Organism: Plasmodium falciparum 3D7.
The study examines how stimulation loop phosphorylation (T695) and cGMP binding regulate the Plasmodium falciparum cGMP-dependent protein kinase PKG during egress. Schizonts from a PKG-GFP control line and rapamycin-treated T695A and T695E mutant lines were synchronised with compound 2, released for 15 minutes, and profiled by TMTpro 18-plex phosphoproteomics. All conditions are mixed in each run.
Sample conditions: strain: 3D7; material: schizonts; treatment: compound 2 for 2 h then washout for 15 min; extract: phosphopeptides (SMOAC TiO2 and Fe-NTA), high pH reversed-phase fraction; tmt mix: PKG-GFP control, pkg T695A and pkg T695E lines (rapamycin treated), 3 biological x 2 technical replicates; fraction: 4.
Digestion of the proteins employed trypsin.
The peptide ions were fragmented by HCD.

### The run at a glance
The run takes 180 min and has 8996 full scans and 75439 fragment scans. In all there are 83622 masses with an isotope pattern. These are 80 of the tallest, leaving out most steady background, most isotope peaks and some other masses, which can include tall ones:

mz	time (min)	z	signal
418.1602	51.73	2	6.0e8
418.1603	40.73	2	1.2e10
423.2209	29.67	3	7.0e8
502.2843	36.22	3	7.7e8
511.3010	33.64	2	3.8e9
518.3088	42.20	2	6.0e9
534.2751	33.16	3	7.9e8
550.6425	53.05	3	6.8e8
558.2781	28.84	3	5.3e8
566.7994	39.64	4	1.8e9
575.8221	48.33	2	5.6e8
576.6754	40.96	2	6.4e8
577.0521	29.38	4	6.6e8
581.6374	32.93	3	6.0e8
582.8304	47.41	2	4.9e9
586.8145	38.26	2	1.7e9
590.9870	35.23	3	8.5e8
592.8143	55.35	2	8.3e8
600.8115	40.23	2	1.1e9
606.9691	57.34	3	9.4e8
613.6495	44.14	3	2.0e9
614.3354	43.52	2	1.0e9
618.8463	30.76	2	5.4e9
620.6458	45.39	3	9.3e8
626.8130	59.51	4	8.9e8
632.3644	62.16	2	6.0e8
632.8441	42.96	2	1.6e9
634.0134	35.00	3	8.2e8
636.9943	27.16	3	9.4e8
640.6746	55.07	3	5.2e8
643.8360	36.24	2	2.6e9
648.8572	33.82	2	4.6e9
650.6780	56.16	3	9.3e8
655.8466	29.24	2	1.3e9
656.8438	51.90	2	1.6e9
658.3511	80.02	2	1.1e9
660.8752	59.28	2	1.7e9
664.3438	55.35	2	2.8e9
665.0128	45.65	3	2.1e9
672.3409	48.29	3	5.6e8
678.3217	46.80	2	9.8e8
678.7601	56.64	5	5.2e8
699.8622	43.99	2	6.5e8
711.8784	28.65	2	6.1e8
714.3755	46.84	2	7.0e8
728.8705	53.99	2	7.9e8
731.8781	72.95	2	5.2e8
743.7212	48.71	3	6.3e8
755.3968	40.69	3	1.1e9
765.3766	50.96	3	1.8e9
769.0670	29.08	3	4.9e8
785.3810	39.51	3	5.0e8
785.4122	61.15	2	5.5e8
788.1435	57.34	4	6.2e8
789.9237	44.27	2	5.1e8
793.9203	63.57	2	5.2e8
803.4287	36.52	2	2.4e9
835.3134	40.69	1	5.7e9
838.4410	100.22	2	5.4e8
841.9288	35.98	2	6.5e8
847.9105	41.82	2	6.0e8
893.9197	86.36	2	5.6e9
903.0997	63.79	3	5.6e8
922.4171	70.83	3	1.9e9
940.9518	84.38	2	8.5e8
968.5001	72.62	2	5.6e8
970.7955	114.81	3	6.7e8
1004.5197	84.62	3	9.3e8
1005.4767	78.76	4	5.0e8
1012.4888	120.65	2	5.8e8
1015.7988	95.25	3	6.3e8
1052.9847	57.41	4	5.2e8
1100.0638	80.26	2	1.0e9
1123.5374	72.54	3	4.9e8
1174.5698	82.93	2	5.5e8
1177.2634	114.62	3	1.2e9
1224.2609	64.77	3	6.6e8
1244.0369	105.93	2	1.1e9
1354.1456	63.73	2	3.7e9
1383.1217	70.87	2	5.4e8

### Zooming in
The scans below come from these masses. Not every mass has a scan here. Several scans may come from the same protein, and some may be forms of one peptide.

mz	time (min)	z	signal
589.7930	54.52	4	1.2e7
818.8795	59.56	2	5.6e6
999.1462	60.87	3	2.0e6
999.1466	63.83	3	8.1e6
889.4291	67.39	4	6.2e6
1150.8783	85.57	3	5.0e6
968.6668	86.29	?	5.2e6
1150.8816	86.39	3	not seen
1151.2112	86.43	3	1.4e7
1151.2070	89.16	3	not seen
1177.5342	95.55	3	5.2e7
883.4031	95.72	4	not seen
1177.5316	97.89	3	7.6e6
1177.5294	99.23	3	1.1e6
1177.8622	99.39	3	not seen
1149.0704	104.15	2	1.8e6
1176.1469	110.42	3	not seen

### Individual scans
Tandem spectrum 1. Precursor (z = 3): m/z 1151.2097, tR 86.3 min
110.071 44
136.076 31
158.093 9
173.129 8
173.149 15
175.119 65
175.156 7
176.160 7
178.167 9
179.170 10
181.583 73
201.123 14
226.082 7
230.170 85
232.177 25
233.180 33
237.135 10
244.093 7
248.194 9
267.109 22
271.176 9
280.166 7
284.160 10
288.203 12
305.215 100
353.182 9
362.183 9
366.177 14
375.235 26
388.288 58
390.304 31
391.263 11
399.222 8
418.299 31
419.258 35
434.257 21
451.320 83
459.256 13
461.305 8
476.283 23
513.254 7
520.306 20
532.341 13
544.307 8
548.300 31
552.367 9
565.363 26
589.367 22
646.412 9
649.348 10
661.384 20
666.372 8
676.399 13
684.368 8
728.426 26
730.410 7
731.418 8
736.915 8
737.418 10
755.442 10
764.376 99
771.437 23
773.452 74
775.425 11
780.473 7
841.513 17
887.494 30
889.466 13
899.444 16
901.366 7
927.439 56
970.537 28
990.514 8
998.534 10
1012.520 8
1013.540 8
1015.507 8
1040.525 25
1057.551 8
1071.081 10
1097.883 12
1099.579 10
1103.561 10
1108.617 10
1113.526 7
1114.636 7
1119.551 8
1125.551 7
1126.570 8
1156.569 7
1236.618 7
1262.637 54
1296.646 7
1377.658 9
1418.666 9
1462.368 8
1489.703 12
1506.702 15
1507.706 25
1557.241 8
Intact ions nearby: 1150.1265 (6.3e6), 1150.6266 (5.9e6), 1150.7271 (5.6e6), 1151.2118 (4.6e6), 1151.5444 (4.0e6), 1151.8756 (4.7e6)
Top hit: (tmtpro)-INENNTS(ph)DIESDNGEVEVHEIYNK(tmtpro) at M+1 (0.50) / (tmtpro)-INENNTS(ph)DIESDN(deam)GEVEVHEIYNK(tmtpro) (0.35)
The 1 Da shift has two readings: isotope or deamidation.
Source protein: Lysine decarboxylase-like protein, putative (PF3D7_0413700, Q8I1V0)
Fragment annotation (top candidate): y1 (451.320) | y2 (565.363) | y3 (728.426) | y4 (841.513) | b1 (418.299) | b2 (532.341) | b3 (661.384) | b4 (775.425) | b5 (889.466) | b6 (990.514) | a1 (390.304) | H immonium (110.071) | Y immonium (136.076) | intact tag (305.215)

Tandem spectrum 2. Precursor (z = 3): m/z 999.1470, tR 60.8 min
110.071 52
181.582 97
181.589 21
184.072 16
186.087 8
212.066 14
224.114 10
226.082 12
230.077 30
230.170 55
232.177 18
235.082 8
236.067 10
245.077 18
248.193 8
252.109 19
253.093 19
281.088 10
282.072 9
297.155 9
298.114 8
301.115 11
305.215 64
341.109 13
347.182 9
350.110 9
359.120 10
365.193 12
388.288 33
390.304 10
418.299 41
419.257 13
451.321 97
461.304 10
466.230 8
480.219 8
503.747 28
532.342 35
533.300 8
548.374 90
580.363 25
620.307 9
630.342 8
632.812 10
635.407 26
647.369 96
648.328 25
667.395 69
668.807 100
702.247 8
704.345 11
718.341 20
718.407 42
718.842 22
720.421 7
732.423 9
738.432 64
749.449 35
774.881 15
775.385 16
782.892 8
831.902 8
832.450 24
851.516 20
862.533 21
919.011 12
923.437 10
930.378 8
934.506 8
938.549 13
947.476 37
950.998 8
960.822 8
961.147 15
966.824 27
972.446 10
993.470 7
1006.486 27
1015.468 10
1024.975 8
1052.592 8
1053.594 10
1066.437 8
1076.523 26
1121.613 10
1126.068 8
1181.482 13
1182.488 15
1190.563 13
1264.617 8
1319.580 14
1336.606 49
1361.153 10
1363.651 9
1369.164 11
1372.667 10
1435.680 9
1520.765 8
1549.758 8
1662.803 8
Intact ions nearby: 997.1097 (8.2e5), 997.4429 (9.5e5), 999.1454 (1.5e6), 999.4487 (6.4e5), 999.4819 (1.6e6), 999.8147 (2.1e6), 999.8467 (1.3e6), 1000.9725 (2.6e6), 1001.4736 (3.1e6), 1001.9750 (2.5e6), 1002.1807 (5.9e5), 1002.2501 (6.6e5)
Top hit: (tmtpro)-NNDRSDTNDVLNNS(ph)NSLASEK(tmtpro) (0.99)
Source protein: Rad21/Rec8-like protein N-terminal domain-containing protein (PF3D7_1440100, Q8IL69)
Fragment annotation: y1 (451.321) | y2 (580.363) | y3 (667.395) | y4 (738.432) | y5 (851.516) | y6 (938.549) | y7 (1052.592) | b1 (419.257) | b2 (533.300) | b3 (648.328) | b6 (1006.486) | b6²⁺ (503.747) | b9 (1336.606) | b9²⁺ (668.807) | b10 (1435.680) | b10²⁺ (718.341) | b11²⁺ (774.881) | b12 (1662.803) | b12²⁺ (831.902) | y4-H2O (720.421) | y8-H3PO4 (1121.613) | b9-NH3 (1319.580) | b14-H3PO4²⁺ (923.437) | p-NH3³⁺ (993.470) | intact tag (305.215) | b10²⁺+i (718.842) | b11²⁺+i (775.385) | y7+i (1053.594)

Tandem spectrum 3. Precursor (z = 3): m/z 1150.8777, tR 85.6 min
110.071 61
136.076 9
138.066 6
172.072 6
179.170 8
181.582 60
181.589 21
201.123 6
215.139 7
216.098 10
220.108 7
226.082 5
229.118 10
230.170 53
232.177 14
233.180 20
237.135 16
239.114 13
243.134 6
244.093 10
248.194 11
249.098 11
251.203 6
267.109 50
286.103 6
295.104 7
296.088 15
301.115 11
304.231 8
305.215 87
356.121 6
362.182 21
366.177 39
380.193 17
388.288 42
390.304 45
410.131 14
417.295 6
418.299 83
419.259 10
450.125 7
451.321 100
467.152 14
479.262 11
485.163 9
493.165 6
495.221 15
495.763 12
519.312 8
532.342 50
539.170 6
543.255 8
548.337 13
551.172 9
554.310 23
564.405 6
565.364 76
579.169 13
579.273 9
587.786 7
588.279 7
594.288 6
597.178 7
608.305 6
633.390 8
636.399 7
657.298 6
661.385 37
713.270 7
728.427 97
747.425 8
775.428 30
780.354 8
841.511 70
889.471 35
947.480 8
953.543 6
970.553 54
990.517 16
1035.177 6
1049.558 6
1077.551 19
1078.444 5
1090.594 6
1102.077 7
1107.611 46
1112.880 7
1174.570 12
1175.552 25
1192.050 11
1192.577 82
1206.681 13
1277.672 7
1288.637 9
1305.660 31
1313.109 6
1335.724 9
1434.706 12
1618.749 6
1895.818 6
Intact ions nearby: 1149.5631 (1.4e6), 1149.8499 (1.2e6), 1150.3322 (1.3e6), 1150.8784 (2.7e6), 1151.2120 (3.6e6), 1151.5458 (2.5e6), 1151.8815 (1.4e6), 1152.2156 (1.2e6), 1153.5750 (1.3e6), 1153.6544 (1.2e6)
Top hit: (tmtpro)-INENNTSDIES(ph)DNGEVEVHEIYNK(tmtpro) (0.99)
Source protein: Lysine decarboxylase-like protein, putative (PF3D7_0413700, Q8I1V0)
Fragment annotation: y1 (451.321) | y2 (565.364) | y3 (728.427) | y4 (841.511) | y5 (970.553) | y6 (1107.611) | y6²⁺ (554.310) | y7 (1206.681) | y8 (1335.724) | b1 (418.299) | b2 (532.342) | b3 (661.385) | b4 (775.428) | b5 (889.471) | b6 (990.517) | b7 (1077.551) | b8 (1192.577) | b9 (1305.660) | b10 (1434.706) | y2-NH3 (548.337) | y6-NH3 (1090.594) | b8-H2O (1174.570) | b8-NH3 (1175.552) | b9-NH3 (1288.637) | b12-H3PO4 (1618.749) | b19-H3PO4²⁺ (1192.050) | b21-H3PO4²⁺ (1313.109) | a1 (390.304) | a3 (633.390) | a7 (1049.558) | a9 (1277.672) | internal-NG (172.072) | internal-DI-CO (201.123) | internal-IE-CO (215.139) | internal-NT (216.098) | internal-NE-H2O (226.082) | internal-DI (229.118) | internal-VH (237.135) | internal-HE-CO (239.114) | internal-IE (243.134) | internal-NE (244.093) | internal-HE-H2O (249.098) | internal-HE (267.109) | internal-NGE (301.115) | internal-HEI-H2O (362.182) | internal-EVH (366.177) | internal-HEI (380.193) | internal-IES(ph) (410.131) | internal-VHEI (479.262) | internal-EVHE (495.221) | internal-HEIY (543.255) | H immonium (110.071) | Y immonium (136.076) | intact tag (305.215)

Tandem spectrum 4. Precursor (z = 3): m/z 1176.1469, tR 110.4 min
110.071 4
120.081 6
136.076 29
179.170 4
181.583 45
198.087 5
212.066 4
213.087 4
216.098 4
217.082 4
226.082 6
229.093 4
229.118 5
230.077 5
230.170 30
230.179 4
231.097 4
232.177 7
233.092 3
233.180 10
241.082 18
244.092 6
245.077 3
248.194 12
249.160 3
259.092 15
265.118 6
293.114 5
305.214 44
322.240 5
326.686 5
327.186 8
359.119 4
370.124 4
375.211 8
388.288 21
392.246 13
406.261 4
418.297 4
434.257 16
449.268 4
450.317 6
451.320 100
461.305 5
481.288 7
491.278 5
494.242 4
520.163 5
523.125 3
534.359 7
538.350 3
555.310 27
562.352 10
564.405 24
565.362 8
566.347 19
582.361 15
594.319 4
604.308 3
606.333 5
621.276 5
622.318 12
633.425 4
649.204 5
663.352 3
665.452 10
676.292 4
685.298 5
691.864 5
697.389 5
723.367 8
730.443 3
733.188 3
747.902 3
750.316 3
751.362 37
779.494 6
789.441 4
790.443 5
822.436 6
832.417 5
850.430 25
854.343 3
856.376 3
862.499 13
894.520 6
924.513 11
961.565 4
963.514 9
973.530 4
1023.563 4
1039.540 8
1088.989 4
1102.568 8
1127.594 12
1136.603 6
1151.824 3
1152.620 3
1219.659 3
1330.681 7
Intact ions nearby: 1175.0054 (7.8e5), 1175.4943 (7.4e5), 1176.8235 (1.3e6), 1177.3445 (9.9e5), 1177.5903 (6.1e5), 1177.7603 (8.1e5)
Top hit: unassigned

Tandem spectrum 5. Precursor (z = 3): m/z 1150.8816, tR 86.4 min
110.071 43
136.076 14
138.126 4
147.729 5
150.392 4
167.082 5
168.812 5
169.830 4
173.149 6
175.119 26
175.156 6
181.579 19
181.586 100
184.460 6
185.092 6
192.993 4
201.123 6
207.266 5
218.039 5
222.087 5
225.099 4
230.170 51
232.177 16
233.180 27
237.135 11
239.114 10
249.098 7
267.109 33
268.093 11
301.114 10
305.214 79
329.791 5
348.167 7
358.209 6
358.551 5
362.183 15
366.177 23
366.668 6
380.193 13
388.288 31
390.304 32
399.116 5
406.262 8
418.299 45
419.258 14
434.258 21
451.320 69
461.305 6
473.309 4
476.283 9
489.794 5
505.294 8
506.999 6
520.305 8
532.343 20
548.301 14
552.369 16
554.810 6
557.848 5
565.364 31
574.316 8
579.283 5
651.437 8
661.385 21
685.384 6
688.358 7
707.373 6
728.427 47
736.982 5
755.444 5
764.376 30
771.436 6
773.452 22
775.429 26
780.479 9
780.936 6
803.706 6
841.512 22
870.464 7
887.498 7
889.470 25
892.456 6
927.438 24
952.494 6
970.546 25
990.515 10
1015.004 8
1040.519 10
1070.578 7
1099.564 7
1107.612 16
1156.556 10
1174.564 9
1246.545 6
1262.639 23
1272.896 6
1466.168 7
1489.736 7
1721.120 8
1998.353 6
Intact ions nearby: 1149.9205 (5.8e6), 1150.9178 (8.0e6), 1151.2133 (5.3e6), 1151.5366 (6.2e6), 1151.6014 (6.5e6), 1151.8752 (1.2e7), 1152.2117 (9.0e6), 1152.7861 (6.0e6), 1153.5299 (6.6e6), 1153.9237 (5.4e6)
The same precursor as scan 3. A modification may sit on another residue here, which would move the fragments between the two sites. Recurring here: that scan's b5, b6, y1, y2, y3, y4, y5 and y6.
Top hit: (tmtpro)-INENNTS(ph)DIESDNGEVEVHEIYNK(tmtpro) (0.85) / (tmtpro)-INENNTSDIES(ph)DNGEVEVHEIYNK(tmtpro) (0.10)
Localization is not certain.
Source protein: Lysine decarboxylase-like protein, putative (PF3D7_0413700, Q8I1V0)
Fragment annotation (top candidate): y1 (451.320) | y2 (565.364) | y3 (728.427) | y4 (841.512) | y5 (970.546) | y6 (1107.612) | b1 (418.299) | b2 (532.343) | b3 (661.385) | b4 (775.429) | b5 (889.470) | b6 (990.515) | b8-H3PO4 (1174.564) | a1 (390.304) | internal-NGE (301.114) | internal-EVH-H2O (348.167) | internal-HEI-H2O (362.183) | internal-EVH (366.177) | internal-HEI (380.193) | H immonium (110.071) | Y immonium (136.076) | intact tag (305.214)

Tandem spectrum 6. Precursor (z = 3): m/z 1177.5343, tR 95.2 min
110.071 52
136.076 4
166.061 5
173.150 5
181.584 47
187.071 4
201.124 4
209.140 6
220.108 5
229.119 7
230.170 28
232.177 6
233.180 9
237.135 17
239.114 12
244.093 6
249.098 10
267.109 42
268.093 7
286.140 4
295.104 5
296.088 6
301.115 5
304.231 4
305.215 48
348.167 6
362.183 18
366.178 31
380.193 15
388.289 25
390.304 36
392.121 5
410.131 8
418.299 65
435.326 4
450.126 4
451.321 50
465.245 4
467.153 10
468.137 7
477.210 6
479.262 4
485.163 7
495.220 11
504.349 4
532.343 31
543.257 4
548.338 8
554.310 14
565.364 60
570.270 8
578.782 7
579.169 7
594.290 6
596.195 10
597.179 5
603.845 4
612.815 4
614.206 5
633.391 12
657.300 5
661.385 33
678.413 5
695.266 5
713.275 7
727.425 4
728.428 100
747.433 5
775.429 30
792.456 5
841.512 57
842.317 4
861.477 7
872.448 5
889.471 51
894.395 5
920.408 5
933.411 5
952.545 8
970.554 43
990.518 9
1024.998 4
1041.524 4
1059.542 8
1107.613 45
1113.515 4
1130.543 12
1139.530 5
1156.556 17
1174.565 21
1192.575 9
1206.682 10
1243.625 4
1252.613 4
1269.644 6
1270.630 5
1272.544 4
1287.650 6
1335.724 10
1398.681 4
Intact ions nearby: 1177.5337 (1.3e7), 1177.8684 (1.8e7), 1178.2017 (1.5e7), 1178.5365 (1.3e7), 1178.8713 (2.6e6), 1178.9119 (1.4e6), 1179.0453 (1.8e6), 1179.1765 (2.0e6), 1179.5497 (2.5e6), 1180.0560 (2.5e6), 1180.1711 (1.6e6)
Compared with scan 5, the neutral mass is about 79.96 Da heavier. The peaks in common include scan 5's b5, b6, y1, y2, y3, y4, y5 and y6.
Top hit: (tmtpro)-INENNTS(ph)DIES(ph)DNGEVEVHEIYNK(tmtpro) (0.98)
Source protein: Lysine decarboxylase-like protein, putative (PF3D7_0413700, Q8I1V0)
Fragment annotation: y1 (451.321) | y2 (565.364) | y3 (728.428) | y4 (841.512) | y5 (970.554) | y6 (1107.613) | y6²⁺ (554.310) | y7 (1206.682) | y7²⁺ (603.845) | y8 (1335.724) | b1 (418.299) | b2 (532.343) | b3 (661.385) | b4 (775.429) | b5 (889.471) | b6 (990.518) | b8 (1272.544) | y2-NH3 (548.338) | y5-H2O (952.545) | b5-NH3 (872.448) | b7-H3PO4 (1059.542) | b8-H3PO4 (1174.565) | b9-H3PO4 (1287.650) | a1 (390.304) | a2 (504.349) | a3 (633.391) | a4 (747.433) | a5 (861.477) | internal-GE (187.071) | internal-DI-CO (201.124) | internal-VH-CO (209.140) | internal-DI (229.119) | internal-VH (237.135) | internal-HE-CO (239.114) | internal-NE (244.093) | internal-HE-H2O (249.098) | internal-HE (267.109) | internal-GEV (286.140) | internal-NGE (301.115) | internal-EVH-H2O (348.167) | internal-HEI-H2O (362.183) | internal-EVH (366.178) | internal-HEI (380.193) | internal-IES(ph)-H2O (392.121) | internal-IES(ph) (410.131) | internal-VEVH (465.245) | internal-VHEI (479.262) | internal-EVHE (495.220) | internal-HEIY (543.257) | H immonium (110.071) | Y immonium (136.076) | intact tag (305.215)

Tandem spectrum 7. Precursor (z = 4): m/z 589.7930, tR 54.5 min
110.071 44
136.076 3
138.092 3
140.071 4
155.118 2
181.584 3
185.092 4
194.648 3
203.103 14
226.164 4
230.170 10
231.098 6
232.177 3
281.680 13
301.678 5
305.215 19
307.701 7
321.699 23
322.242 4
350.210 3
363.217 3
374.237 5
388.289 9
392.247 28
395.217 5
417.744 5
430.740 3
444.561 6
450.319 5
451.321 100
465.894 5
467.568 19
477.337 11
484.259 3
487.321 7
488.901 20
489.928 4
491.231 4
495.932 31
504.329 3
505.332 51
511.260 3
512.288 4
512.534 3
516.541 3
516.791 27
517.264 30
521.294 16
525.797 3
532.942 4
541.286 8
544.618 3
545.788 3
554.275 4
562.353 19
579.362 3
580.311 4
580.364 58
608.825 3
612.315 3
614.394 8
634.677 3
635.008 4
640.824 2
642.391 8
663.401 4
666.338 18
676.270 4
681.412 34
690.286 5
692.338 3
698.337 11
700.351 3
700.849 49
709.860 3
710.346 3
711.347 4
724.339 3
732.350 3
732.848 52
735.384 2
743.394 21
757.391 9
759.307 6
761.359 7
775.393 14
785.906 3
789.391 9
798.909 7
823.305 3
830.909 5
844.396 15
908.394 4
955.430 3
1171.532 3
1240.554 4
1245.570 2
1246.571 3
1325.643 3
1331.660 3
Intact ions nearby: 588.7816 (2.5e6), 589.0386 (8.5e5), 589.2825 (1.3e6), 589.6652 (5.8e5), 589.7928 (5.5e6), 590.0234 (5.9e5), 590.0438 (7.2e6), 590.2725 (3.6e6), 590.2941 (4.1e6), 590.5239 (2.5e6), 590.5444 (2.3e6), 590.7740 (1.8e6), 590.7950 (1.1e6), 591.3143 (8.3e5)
Top hit: (tmtpro)-SLHM(ox)YRDGDS(ph)ITEK(tmtpro) (0.99)
Source protein: Rad21/Rec8-like protein N-terminal domain-containing protein (PF3D7_1440100, Q8IL69)
Fragment annotation: y1 (451.321) | y1²⁺ (226.164) | y2 (580.364) | y3 (681.412) | b1 (392.247) | b2 (505.332) | b3 (642.391) | b3²⁺ (321.699) | b4²⁺ (395.217) | b7²⁺ (612.315) | b8²⁺ (640.824) | b9²⁺ (698.337) | b9³⁺ (465.894) | y2-H2O (562.353) | y2-H2O²⁺ (281.680) | y3-H2O (663.401) | y10-H3PO4²⁺ (735.384) | b2-H2O (487.321) | b10-H3PO4²⁺ (732.848) | b11-H3PO4²⁺ (789.391) | a2 (477.337) | a3 (614.394) | internal-TE-CO (203.103) | internal-TE (231.098) | H immonium (110.071) | Y immonium (136.076) | intact tag (305.215)

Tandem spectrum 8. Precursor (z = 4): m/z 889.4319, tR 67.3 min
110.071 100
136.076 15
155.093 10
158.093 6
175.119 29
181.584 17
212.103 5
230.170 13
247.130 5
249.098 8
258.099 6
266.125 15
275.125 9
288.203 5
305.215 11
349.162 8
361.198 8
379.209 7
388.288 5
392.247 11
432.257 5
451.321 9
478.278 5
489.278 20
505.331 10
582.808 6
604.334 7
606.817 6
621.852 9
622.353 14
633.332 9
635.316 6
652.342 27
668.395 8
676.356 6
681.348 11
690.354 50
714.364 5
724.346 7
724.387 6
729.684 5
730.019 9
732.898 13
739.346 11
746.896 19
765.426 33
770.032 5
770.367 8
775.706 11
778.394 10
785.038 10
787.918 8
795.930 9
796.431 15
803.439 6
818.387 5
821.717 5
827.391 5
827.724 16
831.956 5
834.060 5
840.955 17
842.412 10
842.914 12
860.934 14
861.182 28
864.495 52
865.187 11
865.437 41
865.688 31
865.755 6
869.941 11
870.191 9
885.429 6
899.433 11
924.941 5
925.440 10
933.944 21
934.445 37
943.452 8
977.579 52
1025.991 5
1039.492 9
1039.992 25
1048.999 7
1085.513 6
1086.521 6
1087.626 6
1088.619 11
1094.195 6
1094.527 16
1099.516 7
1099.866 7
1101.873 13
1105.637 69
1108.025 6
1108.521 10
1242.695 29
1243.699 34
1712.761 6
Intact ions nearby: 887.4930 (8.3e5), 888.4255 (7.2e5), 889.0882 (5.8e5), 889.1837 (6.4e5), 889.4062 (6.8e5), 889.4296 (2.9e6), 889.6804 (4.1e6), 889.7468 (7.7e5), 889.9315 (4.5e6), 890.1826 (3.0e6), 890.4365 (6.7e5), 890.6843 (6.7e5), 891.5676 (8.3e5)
Top hit: (tmtpro)-SIYEREETNQENS(ph)PNHHQIVLYGGSIR (0.98)
Source protein: Rad21/Rec8-like protein N-terminal domain-containing protein (PF3D7_1440100, Q8IL69)
Fragment annotation: y1 (175.119) | y2 (288.203) | y4 (432.257) | y5 (489.278) | y6 (652.342) | y7 (765.426) | y8 (864.495) | y9 (977.579) | y10 (1105.637) | y11 (1242.695) | y11²⁺ (621.852) | y14²⁺ (795.930) | b1 (392.247) | b2 (505.331) | b3 (668.395) | b11²⁺ (842.412) | b12²⁺ (899.433) | y1-NH3 (158.093) | y6-NH3 (635.316) | y10-H2O (1087.626) | y10-NH3 (1088.619) | b13-H3PO4²⁺ (933.944) | b15-H3PO4²⁺ (1039.492) | b16-H3PO4²⁺ (1108.025) | internal-PN (212.103) | internal-HH-CO (247.130) | internal-HQ (266.125) | internal-HH (275.125) | internal-PNH (349.162) | internal-HQI (379.209) | internal-HQIV (478.278) | H immonium (110.071) | Y immonium (136.076) | intact tag (305.215) | y11²⁺+i (622.353) | y14²⁺+i (796.431) | b11²⁺+i (842.914) | b13-H3PO4²⁺+i (934.445) | b16-H3PO4²⁺+i (1108.521) | y11+i (1243.699)

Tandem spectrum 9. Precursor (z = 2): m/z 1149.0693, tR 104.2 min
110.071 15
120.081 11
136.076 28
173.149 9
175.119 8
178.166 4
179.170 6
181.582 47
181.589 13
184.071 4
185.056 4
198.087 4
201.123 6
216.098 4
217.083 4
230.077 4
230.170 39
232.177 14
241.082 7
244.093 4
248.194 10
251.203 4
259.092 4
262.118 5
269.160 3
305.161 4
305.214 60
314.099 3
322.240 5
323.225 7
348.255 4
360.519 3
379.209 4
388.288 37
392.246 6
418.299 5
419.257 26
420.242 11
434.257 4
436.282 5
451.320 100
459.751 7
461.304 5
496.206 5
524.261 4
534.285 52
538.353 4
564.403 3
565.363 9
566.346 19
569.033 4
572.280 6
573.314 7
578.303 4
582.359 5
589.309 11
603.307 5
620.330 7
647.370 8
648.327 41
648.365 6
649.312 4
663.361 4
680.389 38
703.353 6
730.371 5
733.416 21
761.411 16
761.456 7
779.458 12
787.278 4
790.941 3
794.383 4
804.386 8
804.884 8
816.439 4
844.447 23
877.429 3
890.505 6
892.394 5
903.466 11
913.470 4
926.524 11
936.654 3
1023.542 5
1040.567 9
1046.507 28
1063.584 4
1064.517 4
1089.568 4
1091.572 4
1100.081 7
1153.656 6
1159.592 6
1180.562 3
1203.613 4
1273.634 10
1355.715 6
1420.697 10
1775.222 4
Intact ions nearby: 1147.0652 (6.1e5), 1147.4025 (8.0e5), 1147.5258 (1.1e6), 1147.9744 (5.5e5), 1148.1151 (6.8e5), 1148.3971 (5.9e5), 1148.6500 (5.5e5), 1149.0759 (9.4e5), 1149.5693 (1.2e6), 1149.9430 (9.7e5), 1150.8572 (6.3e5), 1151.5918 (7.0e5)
Top hit: (tmtpro)-NDNIT(ph)SDINFVNDK(tmtpro) (0.95)
Source protein: Rad21/Rec8-like protein N-terminal domain-containing protein (PF3D7_1440100, Q8IL69)
Fragment annotation: y1 (451.320) | y2 (566.346) | y3 (680.389) | y4 (779.458) | y5 (926.524) | y6 (1040.567) | y7 (1153.656) | y9 (1355.715) | b1 (419.257) | b2 (534.285) | b3 (648.327) | b4 (761.411) | y3-NH3 (663.361) | y6-NH3 (1023.542) | b5-H3PO4 (844.447) | b7-H3PO4 (1046.507) | b8-H3PO4 (1159.592) | b9-H3PO4 (1273.634) | b10-H3PO4 (1420.697) | a3 (620.330) | a4 (733.416) | p-H3PO4²⁺ (1100.081) | internal-DN (230.077) | internal-NF (262.118) | F immonium (120.081) | intact tag (305.214)

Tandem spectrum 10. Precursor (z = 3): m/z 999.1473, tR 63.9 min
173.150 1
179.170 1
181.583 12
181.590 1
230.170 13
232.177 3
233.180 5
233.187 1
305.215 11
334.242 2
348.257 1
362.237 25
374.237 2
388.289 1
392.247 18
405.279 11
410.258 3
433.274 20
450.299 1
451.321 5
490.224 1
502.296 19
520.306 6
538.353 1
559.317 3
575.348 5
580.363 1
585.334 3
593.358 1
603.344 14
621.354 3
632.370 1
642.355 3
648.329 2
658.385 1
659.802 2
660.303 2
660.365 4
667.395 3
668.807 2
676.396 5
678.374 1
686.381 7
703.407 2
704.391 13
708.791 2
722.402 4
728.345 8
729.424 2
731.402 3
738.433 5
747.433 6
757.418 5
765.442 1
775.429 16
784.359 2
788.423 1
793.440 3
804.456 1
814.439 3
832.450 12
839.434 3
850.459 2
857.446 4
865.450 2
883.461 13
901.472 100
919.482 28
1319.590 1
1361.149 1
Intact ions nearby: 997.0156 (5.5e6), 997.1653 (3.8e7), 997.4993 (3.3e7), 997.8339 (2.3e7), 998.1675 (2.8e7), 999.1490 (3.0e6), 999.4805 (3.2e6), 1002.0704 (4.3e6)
Top hit: (tmtpro)-NNDRSDTNDVLNNSNS(ph)LASEK(tmtpro) (0.35) / (tmtpro)-NNDRSDTNDVLNNS(ph)NSLASEK(tmtpro) (0.35) / (tmtpro)-NNDRS(ph)DTNDVLNNSNSLASEK(tmtpro) (0.10) / (tmtpro)-NNDRSDT(ph)NDVLNNSNSLASEK(tmtpro) (0.05)
Localization is not certain.
Source protein: Rad21/Rec8-like protein N-terminal domain-containing protein (PF3D7_1440100, Q8IL69)
Fragment annotation (top candidate): y1 (451.321) | y2 (580.363) | y3 (667.395) | y4 (738.433) | b3 (648.329) | b9²⁺ (668.807) | b9-NH3 (1319.590) | b9-H2O²⁺ (659.802) | intact tag (305.215) | b9-H2O²⁺+i (660.303)

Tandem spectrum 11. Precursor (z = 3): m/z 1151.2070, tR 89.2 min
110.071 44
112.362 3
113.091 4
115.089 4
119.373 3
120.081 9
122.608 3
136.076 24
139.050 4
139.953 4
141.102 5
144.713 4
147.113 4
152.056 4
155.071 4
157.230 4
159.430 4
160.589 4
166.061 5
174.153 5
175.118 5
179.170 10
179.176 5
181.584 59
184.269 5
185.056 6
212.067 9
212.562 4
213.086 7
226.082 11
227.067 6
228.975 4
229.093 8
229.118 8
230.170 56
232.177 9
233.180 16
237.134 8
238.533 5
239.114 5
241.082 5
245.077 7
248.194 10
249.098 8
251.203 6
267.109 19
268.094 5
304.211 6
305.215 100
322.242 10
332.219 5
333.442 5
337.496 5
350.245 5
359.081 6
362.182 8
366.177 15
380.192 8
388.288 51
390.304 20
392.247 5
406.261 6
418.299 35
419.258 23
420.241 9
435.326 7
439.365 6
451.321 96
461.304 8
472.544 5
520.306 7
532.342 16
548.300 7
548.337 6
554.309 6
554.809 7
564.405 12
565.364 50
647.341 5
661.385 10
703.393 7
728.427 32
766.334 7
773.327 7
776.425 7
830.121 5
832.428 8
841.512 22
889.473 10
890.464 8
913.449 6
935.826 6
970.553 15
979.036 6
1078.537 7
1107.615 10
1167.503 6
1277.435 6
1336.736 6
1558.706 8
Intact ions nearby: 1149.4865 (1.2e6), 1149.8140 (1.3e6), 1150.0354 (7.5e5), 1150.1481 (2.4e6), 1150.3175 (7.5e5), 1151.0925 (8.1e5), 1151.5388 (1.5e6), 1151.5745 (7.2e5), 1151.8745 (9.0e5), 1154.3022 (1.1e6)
Top hit: (tmtpro)-INENNT(ph)SDIESDN(deam)GEVEVHEIYNK(tmtpro) (0.50) / (tmtpro)-INEN(deam)NT(ph)SDIESDNGEVEVHEIYNK(tmtpro) (0.20) / (tmtpro)-INENNTS(ph)DIESDNGEVEVHEIYNK(tmtpro) at M+1 (0.10) / (tmtpro)-INENNT(ph)SDIESDNGEVEVHEIYNK(tmtpro) at M+1 (0.05)
Source protein: Lysine decarboxylase-like protein, putative (PF3D7_0413700, Q8I1V0)
Fragment annotation (top candidate): y1 (451.321) | y2 (565.364) | y3 (728.427) | y4 (841.512) | y5 (970.553) | y6 (1107.615) | y6²⁺ (554.309) | b1 (418.299) | b2 (532.342) | b3 (661.385) | b5 (889.473) | y2-NH3 (548.337) | a1 (390.304) | internal-HEI-H2O (362.182) | internal-EVH (366.177) | internal-HEI (380.192) | H immonium (110.071) | Y immonium (136.076) | intact tag (305.215) | y6²⁺+i (554.809)

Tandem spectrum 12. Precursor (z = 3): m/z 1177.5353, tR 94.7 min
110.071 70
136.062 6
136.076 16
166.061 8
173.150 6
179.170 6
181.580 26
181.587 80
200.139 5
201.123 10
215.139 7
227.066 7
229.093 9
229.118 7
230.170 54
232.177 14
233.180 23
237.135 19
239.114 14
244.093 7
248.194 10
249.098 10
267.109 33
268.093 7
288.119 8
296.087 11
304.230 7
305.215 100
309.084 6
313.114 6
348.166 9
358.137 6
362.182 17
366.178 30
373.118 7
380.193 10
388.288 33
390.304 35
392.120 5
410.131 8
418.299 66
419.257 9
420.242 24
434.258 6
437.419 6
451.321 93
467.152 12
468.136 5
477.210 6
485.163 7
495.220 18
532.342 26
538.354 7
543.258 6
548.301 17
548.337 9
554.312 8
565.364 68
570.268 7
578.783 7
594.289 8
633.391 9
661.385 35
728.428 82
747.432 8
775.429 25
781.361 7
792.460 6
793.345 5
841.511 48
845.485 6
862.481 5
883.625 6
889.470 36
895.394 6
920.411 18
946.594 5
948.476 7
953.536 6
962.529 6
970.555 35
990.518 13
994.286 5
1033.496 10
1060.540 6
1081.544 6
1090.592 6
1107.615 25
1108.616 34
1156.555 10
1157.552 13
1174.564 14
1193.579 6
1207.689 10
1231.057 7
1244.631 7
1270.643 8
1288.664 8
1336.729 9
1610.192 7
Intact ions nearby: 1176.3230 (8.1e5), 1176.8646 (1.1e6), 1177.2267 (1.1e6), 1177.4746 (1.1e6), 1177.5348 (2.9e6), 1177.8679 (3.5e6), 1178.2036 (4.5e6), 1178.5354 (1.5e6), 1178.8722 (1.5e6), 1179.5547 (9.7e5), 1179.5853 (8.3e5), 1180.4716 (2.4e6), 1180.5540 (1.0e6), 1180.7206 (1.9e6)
Same precursor as scan 6 and at about the same time. Recurring here: scan 6's b6, y1, y2, y3, y4, y5, y6 and y6²⁺.
Top hit: (tmtpro)-INENNTS(ph)DIES(ph)DNGEVEVHEIYNK(tmtpro) (0.95)
Source protein: Lysine decarboxylase-like protein, putative (PF3D7_0413700, Q8I1V0)
Fragment annotation: y1 (451.321) | y2 (565.364) | y3 (728.428) | y4 (841.511) | y5 (970.555) | y6 (1107.615) | y6²⁺ (554.312) | b1 (418.299) | b2 (532.342) | b3 (661.385) | b4 (775.429) | b5 (889.470) | b6 (990.518) | y2-NH3 (548.337) | y5-NH3 (953.536) | y6-NH3 (1090.592) | b8-H3PO4 (1174.564) | a1 (390.304) | a3 (633.391) | a4 (747.432) | a6 (962.529) | internal-DI-CO (201.123) | internal-NN (229.093) | internal-DI (229.118) | internal-VH (237.135) | internal-HE-CO (239.114) | internal-NE (244.093) | internal-HE-H2O (249.098) | internal-HE (267.109) | internal-EVH-H2O (348.166) | internal-NEN (358.137) | internal-HEI-H2O (362.182) | internal-EVH (366.178) | internal-HEI (380.193) | internal-IES(ph)-H2O (392.120) | internal-IES(ph) (410.131) | internal-EVHE (495.220) | internal-HEIY (543.258) | H immonium (110.071) | Y immonium (136.076) | intact tag (305.215) | y6+i (1108.616)

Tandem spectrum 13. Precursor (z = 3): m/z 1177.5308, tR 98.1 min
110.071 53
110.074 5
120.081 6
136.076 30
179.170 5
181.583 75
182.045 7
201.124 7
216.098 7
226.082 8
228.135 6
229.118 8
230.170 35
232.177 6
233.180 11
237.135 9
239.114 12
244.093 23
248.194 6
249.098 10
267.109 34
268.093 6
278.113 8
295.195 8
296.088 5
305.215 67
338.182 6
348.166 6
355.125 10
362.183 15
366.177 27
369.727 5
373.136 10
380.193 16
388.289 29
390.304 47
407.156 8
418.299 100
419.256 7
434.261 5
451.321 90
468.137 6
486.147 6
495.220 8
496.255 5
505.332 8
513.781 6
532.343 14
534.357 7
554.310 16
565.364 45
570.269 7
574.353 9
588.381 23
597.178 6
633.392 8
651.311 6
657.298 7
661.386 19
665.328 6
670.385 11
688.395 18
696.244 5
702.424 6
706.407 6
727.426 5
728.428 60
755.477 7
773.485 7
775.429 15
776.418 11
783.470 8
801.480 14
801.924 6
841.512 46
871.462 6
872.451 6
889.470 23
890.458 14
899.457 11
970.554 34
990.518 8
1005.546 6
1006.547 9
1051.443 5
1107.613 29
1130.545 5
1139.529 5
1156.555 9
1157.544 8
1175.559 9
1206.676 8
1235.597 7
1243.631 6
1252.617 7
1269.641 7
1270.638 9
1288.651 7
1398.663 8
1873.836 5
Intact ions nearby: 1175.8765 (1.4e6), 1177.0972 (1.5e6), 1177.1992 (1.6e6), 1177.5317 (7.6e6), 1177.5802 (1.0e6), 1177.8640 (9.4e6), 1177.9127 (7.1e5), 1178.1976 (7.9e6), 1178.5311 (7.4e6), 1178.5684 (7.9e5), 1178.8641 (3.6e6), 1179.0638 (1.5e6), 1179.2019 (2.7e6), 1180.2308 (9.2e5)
Same precursor as scan 6, but 3 min later. Shared peaks include that scan's y1, y2, y3, y4, y5, y6, y6²⁺ and y7.
Top hit: (tmtpro)-INENNTS(ph)DIES(ph)DNGEVEVHEIYNK(tmtpro) (0.85) / (tmtpro)-INENNT(ph)S(ph)DIESDNGEVEVHEIYNK(tmtpro) (0.10)
Localization is not certain.
Source protein: Lysine decarboxylase-like protein, putative (PF3D7_0413700, Q8I1V0)
Fragment annotation (top candidate): y1 (451.321) | y2 (565.364) | y3 (728.428) | y4 (841.512) | y5 (970.554) | y6 (1107.613) | y6²⁺ (554.310) | y7 (1206.676) | b1 (418.299) | b2 (532.343) | b3 (661.386) | b4 (775.429) | b5 (889.470) | b6 (990.518) | y11-H2O²⁺ (801.924) | b5-H2O (871.462) | b5-NH3 (872.451) | a1 (390.304) | a3 (633.392) | internal-DI-CO (201.124) | internal-NT (216.098) | internal-NE-H2O (226.082) | internal-DI (229.118) | internal-VH (237.135) | internal-HE-CO (239.114) | internal-NE (244.093) | internal-HE-H2O (249.098) | internal-HE (267.109) | internal-YN (278.113) | internal-EVH-H2O (348.166) | internal-HEI-H2O (362.183) | internal-EVH (366.177) | internal-HEI (380.193) | internal-EVHE (495.220) | H immonium (110.071) | Y immonium (136.076) | intact tag (305.215)

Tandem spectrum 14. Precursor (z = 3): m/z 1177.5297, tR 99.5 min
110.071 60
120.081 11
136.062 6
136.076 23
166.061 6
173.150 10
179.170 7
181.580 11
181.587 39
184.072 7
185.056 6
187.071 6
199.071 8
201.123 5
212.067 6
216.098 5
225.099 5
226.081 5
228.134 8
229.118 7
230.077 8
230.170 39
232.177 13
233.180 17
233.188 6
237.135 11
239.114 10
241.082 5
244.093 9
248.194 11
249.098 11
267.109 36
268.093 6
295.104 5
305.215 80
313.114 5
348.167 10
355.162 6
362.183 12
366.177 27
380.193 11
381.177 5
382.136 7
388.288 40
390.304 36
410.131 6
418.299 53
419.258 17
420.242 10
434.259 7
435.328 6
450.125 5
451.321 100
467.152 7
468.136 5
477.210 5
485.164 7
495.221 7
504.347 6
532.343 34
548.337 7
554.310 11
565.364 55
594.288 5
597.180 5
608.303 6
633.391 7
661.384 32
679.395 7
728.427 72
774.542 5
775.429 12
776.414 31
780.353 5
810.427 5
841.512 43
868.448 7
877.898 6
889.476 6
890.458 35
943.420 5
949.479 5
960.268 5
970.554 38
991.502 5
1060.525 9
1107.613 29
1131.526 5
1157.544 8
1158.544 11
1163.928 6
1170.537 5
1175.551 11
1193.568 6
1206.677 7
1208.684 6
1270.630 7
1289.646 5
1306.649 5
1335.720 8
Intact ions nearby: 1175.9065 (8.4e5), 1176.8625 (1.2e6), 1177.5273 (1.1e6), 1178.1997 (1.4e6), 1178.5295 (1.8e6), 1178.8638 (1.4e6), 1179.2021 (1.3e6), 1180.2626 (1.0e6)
Same precursor as scan 13. A modification may sit on another residue here, which would move the fragments between the two sites. Shared peaks include scan 13's y1, y2, y3, y4, y5, y6, y6²⁺ and y7.
Top hit: (tmtpro)-INENNT(ph)S(ph)DIESDNGEVEVHEIYNK(tmtpro) (0.55) / (tmtpro)-INENNTS(ph)DIES(ph)DNGEVEVHEIYNK(tmtpro) (0.25) / (tmtpro)-INENNT(ph)SDIES(ph)DNGEVEVHEIYNK(tmtpro) (0.20)
Localization is not certain.
Source protein: Lysine decarboxylase-like protein, putative (PF3D7_0413700, Q8I1V0)
Fragment annotation (top candidate): y1 (451.321) | y2 (565.364) | y3 (728.427) | y4 (841.512) | y5 (970.554) | y6 (1107.613) | y6²⁺ (554.310) | y7 (1206.677) | y8 (1335.720) | b1 (418.299) | b2 (532.343) | b3 (661.384) | b4 (775.429) | b5 (889.476) | y2-NH3 (548.337) | a1 (390.304) | a2 (504.347) | a3 (633.391) | internal-GE (187.071) | internal-DI-CO (201.123) | internal-NE-CO (216.098) | internal-NE-H2O (226.081) | internal-DI (229.118) | internal-DN (230.077) | internal-VH (237.135) | internal-HE-CO (239.114) | internal-NE (244.093) | internal-HE-H2O (249.098) | internal-HE (267.109) | internal-EVH-H2O (348.167) | internal-HEI-H2O (362.183) | internal-EVH (366.177) | internal-HEI (380.193) | internal-EVHE (495.221) | H immonium (110.071) | Y immonium (136.076) | intact tag (305.215)

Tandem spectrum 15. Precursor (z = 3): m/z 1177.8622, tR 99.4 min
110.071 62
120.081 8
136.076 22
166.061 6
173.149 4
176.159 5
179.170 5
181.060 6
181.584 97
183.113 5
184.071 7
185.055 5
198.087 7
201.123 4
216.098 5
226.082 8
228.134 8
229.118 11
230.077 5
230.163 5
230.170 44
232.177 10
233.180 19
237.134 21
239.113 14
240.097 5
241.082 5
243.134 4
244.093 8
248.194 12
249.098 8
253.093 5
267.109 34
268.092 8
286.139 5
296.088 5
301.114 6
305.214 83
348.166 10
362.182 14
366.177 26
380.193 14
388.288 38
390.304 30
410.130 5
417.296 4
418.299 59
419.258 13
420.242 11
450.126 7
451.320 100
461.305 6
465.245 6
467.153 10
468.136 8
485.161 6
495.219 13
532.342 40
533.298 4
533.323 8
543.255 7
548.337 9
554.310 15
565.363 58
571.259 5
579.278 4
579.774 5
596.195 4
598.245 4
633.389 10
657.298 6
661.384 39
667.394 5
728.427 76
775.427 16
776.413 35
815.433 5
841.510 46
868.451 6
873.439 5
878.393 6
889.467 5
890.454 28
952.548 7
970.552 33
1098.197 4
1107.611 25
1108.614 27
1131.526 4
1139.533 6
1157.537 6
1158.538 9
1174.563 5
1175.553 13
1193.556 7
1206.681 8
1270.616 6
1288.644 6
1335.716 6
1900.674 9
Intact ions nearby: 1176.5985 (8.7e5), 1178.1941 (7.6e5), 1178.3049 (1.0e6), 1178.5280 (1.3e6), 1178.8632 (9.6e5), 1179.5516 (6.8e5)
Top hit: (tmtpro)-INEN(deam)NT(ph)SDIES(ph)DNGEVEVHEIYNK(tmtpro) (0.45) / (tmtpro)-INENN(deam)T(ph)SDIES(ph)DNGEVEVHEIYNK(tmtpro) (0.35) / (tmtpro)-INENNT(ph)SDIES(ph)DN(deam)GEVEVHEIYNK(tmtpro) (0.10)
Source protein: Lysine decarboxylase-like protein, putative (PF3D7_0413700, Q8I1V0)
Fragment annotation (top candidate): y1 (451.320) | y2 (565.363) | y3 (728.427) | y4 (841.510) | y5 (970.552) | y6 (1107.611) | y6²⁺ (554.310) | y7 (1206.681) | y8 (1335.716) | b1 (418.299) | b2 (532.342) | b3 (661.384) | b4 (776.413) | b5 (890.454) | y2-NH3 (548.337) | y5-H2O (952.548) | b8-H3PO4 (1175.553) | b9-H3PO4 (1288.644) | a1 (390.304) | a3 (633.389) | internal-DI-CO (201.123) | internal-NE-CO (216.098) | internal-NE-H2O (226.082) | internal-DI (229.118) | internal-N(deam)N (230.077) | internal-VH (237.134) | internal-HE-CO (239.113) | internal-IE (243.134) | internal-NE (244.093) | internal-HE-H2O (249.098) | internal-HE (267.109) | internal-GEV (286.139) | internal-NGE (301.114) | internal-EVH-H2O (348.166) | internal-HEI-H2O (362.182) | internal-EVH (366.177) | internal-HEI (380.193) | internal-IES(ph) (410.130) | internal-VEVH (465.245) | internal-EVHE (495.219) | internal-HEIY (543.255) | H immonium (110.071) | Y immonium (136.076) | intact tag (305.214) | y6+i (1108.614)

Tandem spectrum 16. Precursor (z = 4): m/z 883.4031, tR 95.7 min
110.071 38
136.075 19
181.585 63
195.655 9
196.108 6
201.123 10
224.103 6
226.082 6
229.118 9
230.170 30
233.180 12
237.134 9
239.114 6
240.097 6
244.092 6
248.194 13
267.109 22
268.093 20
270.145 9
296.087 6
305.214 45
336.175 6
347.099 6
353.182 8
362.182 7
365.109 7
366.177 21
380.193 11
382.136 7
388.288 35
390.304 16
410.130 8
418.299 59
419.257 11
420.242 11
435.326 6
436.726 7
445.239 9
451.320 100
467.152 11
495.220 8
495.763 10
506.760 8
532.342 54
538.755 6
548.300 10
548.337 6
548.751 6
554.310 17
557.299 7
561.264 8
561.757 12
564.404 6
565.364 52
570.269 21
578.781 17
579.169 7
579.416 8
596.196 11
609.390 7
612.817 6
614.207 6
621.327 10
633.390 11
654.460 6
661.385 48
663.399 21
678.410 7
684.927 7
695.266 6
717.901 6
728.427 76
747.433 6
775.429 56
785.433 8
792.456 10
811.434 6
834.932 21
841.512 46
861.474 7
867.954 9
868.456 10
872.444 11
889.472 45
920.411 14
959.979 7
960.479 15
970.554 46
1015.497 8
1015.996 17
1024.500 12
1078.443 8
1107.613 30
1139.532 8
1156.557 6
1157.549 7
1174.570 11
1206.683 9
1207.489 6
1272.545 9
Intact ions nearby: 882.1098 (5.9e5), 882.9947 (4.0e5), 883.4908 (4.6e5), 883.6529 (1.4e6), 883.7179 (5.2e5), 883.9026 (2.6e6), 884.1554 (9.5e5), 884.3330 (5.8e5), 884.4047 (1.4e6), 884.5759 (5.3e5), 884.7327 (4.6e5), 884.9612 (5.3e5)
The same neutral mass as scan 12, at another charge. The peaks in common include that scan's b5, y1, y2, y3, y4, y5, y6 and y6²⁺.
Top hit: (tmtpro)-INENNTS(ph)DIES(ph)DNGEVEVHEIYNK(tmtpro) (0.95)
Source protein: Lysine decarboxylase-like protein, putative (PF3D7_0413700, Q8I1V0)
Fragment annotation: y1 (451.320) | y2 (565.364) | y3 (728.427) | y4 (841.512) | y5 (970.554) | y6 (1107.613) | y6²⁺ (554.310) | y7 (1206.683) | y9²⁺ (717.901) | y12²⁺ (867.954) | b1 (418.299) | b2 (532.342) | b3 (661.385) | b4 (775.429) | b5 (889.472) | b8 (1272.545) | y2-NH3 (548.337) | y14-H3PO4²⁺ (959.979) | y15-H3PO4²⁺ (1024.500) | b5-NH3 (872.444) | b8-H3PO4 (1174.570) | a1 (390.304) | a3 (633.390) | a4 (747.433) | a5 (861.474) | internal-DI-CO (201.123) | internal-NE-H2O (226.082) | internal-DI (229.118) | internal-VH (237.134) | internal-HE-CO (239.114) | internal-NE (244.092) | internal-HE (267.109) | internal-HEI-H2O (362.182) | internal-EVH (366.177) | internal-HEI (380.193) | internal-IES(ph) (410.130) | internal-EVHE (495.220) | H immonium (110.071) | Y immonium (136.075) | intact tag (305.214) | y12²⁺+i (868.456) | y14-H3PO4²⁺+i (960.479)

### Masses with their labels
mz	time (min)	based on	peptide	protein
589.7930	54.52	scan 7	(tmtpro)-SLHM(ox)YRDGDS(ph)ITEK(tmtpro)	Rad21/Rec8-like protein N-terminal domain-containing protein (Q8IL69)
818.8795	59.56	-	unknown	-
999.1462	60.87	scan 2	(tmtpro)-NNDRSDTNDVLNNS(ph)NSLASEK(tmtpro)	Rad21/Rec8-like protein N-terminal domain-containing protein (Q8IL69)
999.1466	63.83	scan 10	(tmtpro)-NNDRSDTNDVLNNSNS(ph)LASEK(tmtpro) (site uncertain)	Rad21/Rec8-like protein N-terminal domain-containing protein (Q8IL69)
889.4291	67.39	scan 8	(tmtpro)-SIYEREETNQENS(ph)PNHHQIVLYGGSIR	Rad21/Rec8-like protein N-terminal domain-containing protein (Q8IL69)
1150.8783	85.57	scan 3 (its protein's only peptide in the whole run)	(tmtpro)-INENNTSDIES(ph)DNGEVEVHEIYNK(tmtpro)	Lysine decarboxylase-like protein, putative (Q8I1V0) (rests on one peptide)
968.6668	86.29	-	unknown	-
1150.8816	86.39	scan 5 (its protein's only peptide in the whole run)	(tmtpro)-INENNTS(ph)DIESDNGEVEVHEIYNK(tmtpro) (site uncertain)	Lysine decarboxylase-like protein, putative (Q8I1V0) (rests on one peptide)
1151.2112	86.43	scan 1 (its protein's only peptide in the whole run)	(tmtpro)-INENNTS(ph)DIESDNGEVEVHEIYNK(tmtpro) at M+1 (uncertain)	Lysine decarboxylase-like protein, putative (Q8I1V0) (rests on one peptide)
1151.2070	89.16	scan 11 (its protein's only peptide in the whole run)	(tmtpro)-INENNT(ph)SDIESDN(deam)GEVEVHEIYNK(tmtpro) (modification uncertain)	Lysine decarboxylase-like protein, putative (Q8I1V0) (rests on one peptide)
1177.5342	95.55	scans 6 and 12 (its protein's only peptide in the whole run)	(tmtpro)-INENNTS(ph)DIES(ph)DNGEVEVHEIYNK(tmtpro)	Lysine decarboxylase-like protein, putative (Q8I1V0) (rests on one peptide)
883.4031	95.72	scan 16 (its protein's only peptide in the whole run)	(tmtpro)-INENNTS(ph)DIES(ph)DNGEVEVHEIYNK(tmtpro)	Lysine decarboxylase-like protein, putative (Q8I1V0) (rests on one peptide)
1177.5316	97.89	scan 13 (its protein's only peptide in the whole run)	(tmtpro)-INENNTS(ph)DIES(ph)DNGEVEVHEIYNK(tmtpro) (site uncertain)	Lysine decarboxylase-like protein, putative (Q8I1V0) (rests on one peptide)
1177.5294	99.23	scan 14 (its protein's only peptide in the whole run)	(tmtpro)-INENNT(ph)S(ph)DIESDNGEVEVHEIYNK(tmtpro) (site uncertain)	Lysine decarboxylase-like protein, putative (Q8I1V0) (rests on one peptide)
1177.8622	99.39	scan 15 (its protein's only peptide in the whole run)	(tmtpro)-INEN(deam)NT(ph)SDIES(ph)DNGEVEVHEIYNK(tmtpro) (uncertain)	Lysine decarboxylase-like protein, putative (Q8I1V0) (rests on one peptide)
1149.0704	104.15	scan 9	(tmtpro)-NDNIT(ph)SDINFVNDK(tmtpro)	Rad21/Rec8-like protein N-terminal domain-containing protein (Q8IL69)
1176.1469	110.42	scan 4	unknown	-

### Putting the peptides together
- Scans 2, 7, 8, 9 and 10: 4 peptides of Rad21/Rec8-like protein N-terminal domain-containing protein (PF3D7_1440100, Q8IL69). These scans cover residues 19-45, 559-579 and 851-878 of its 1014 residues.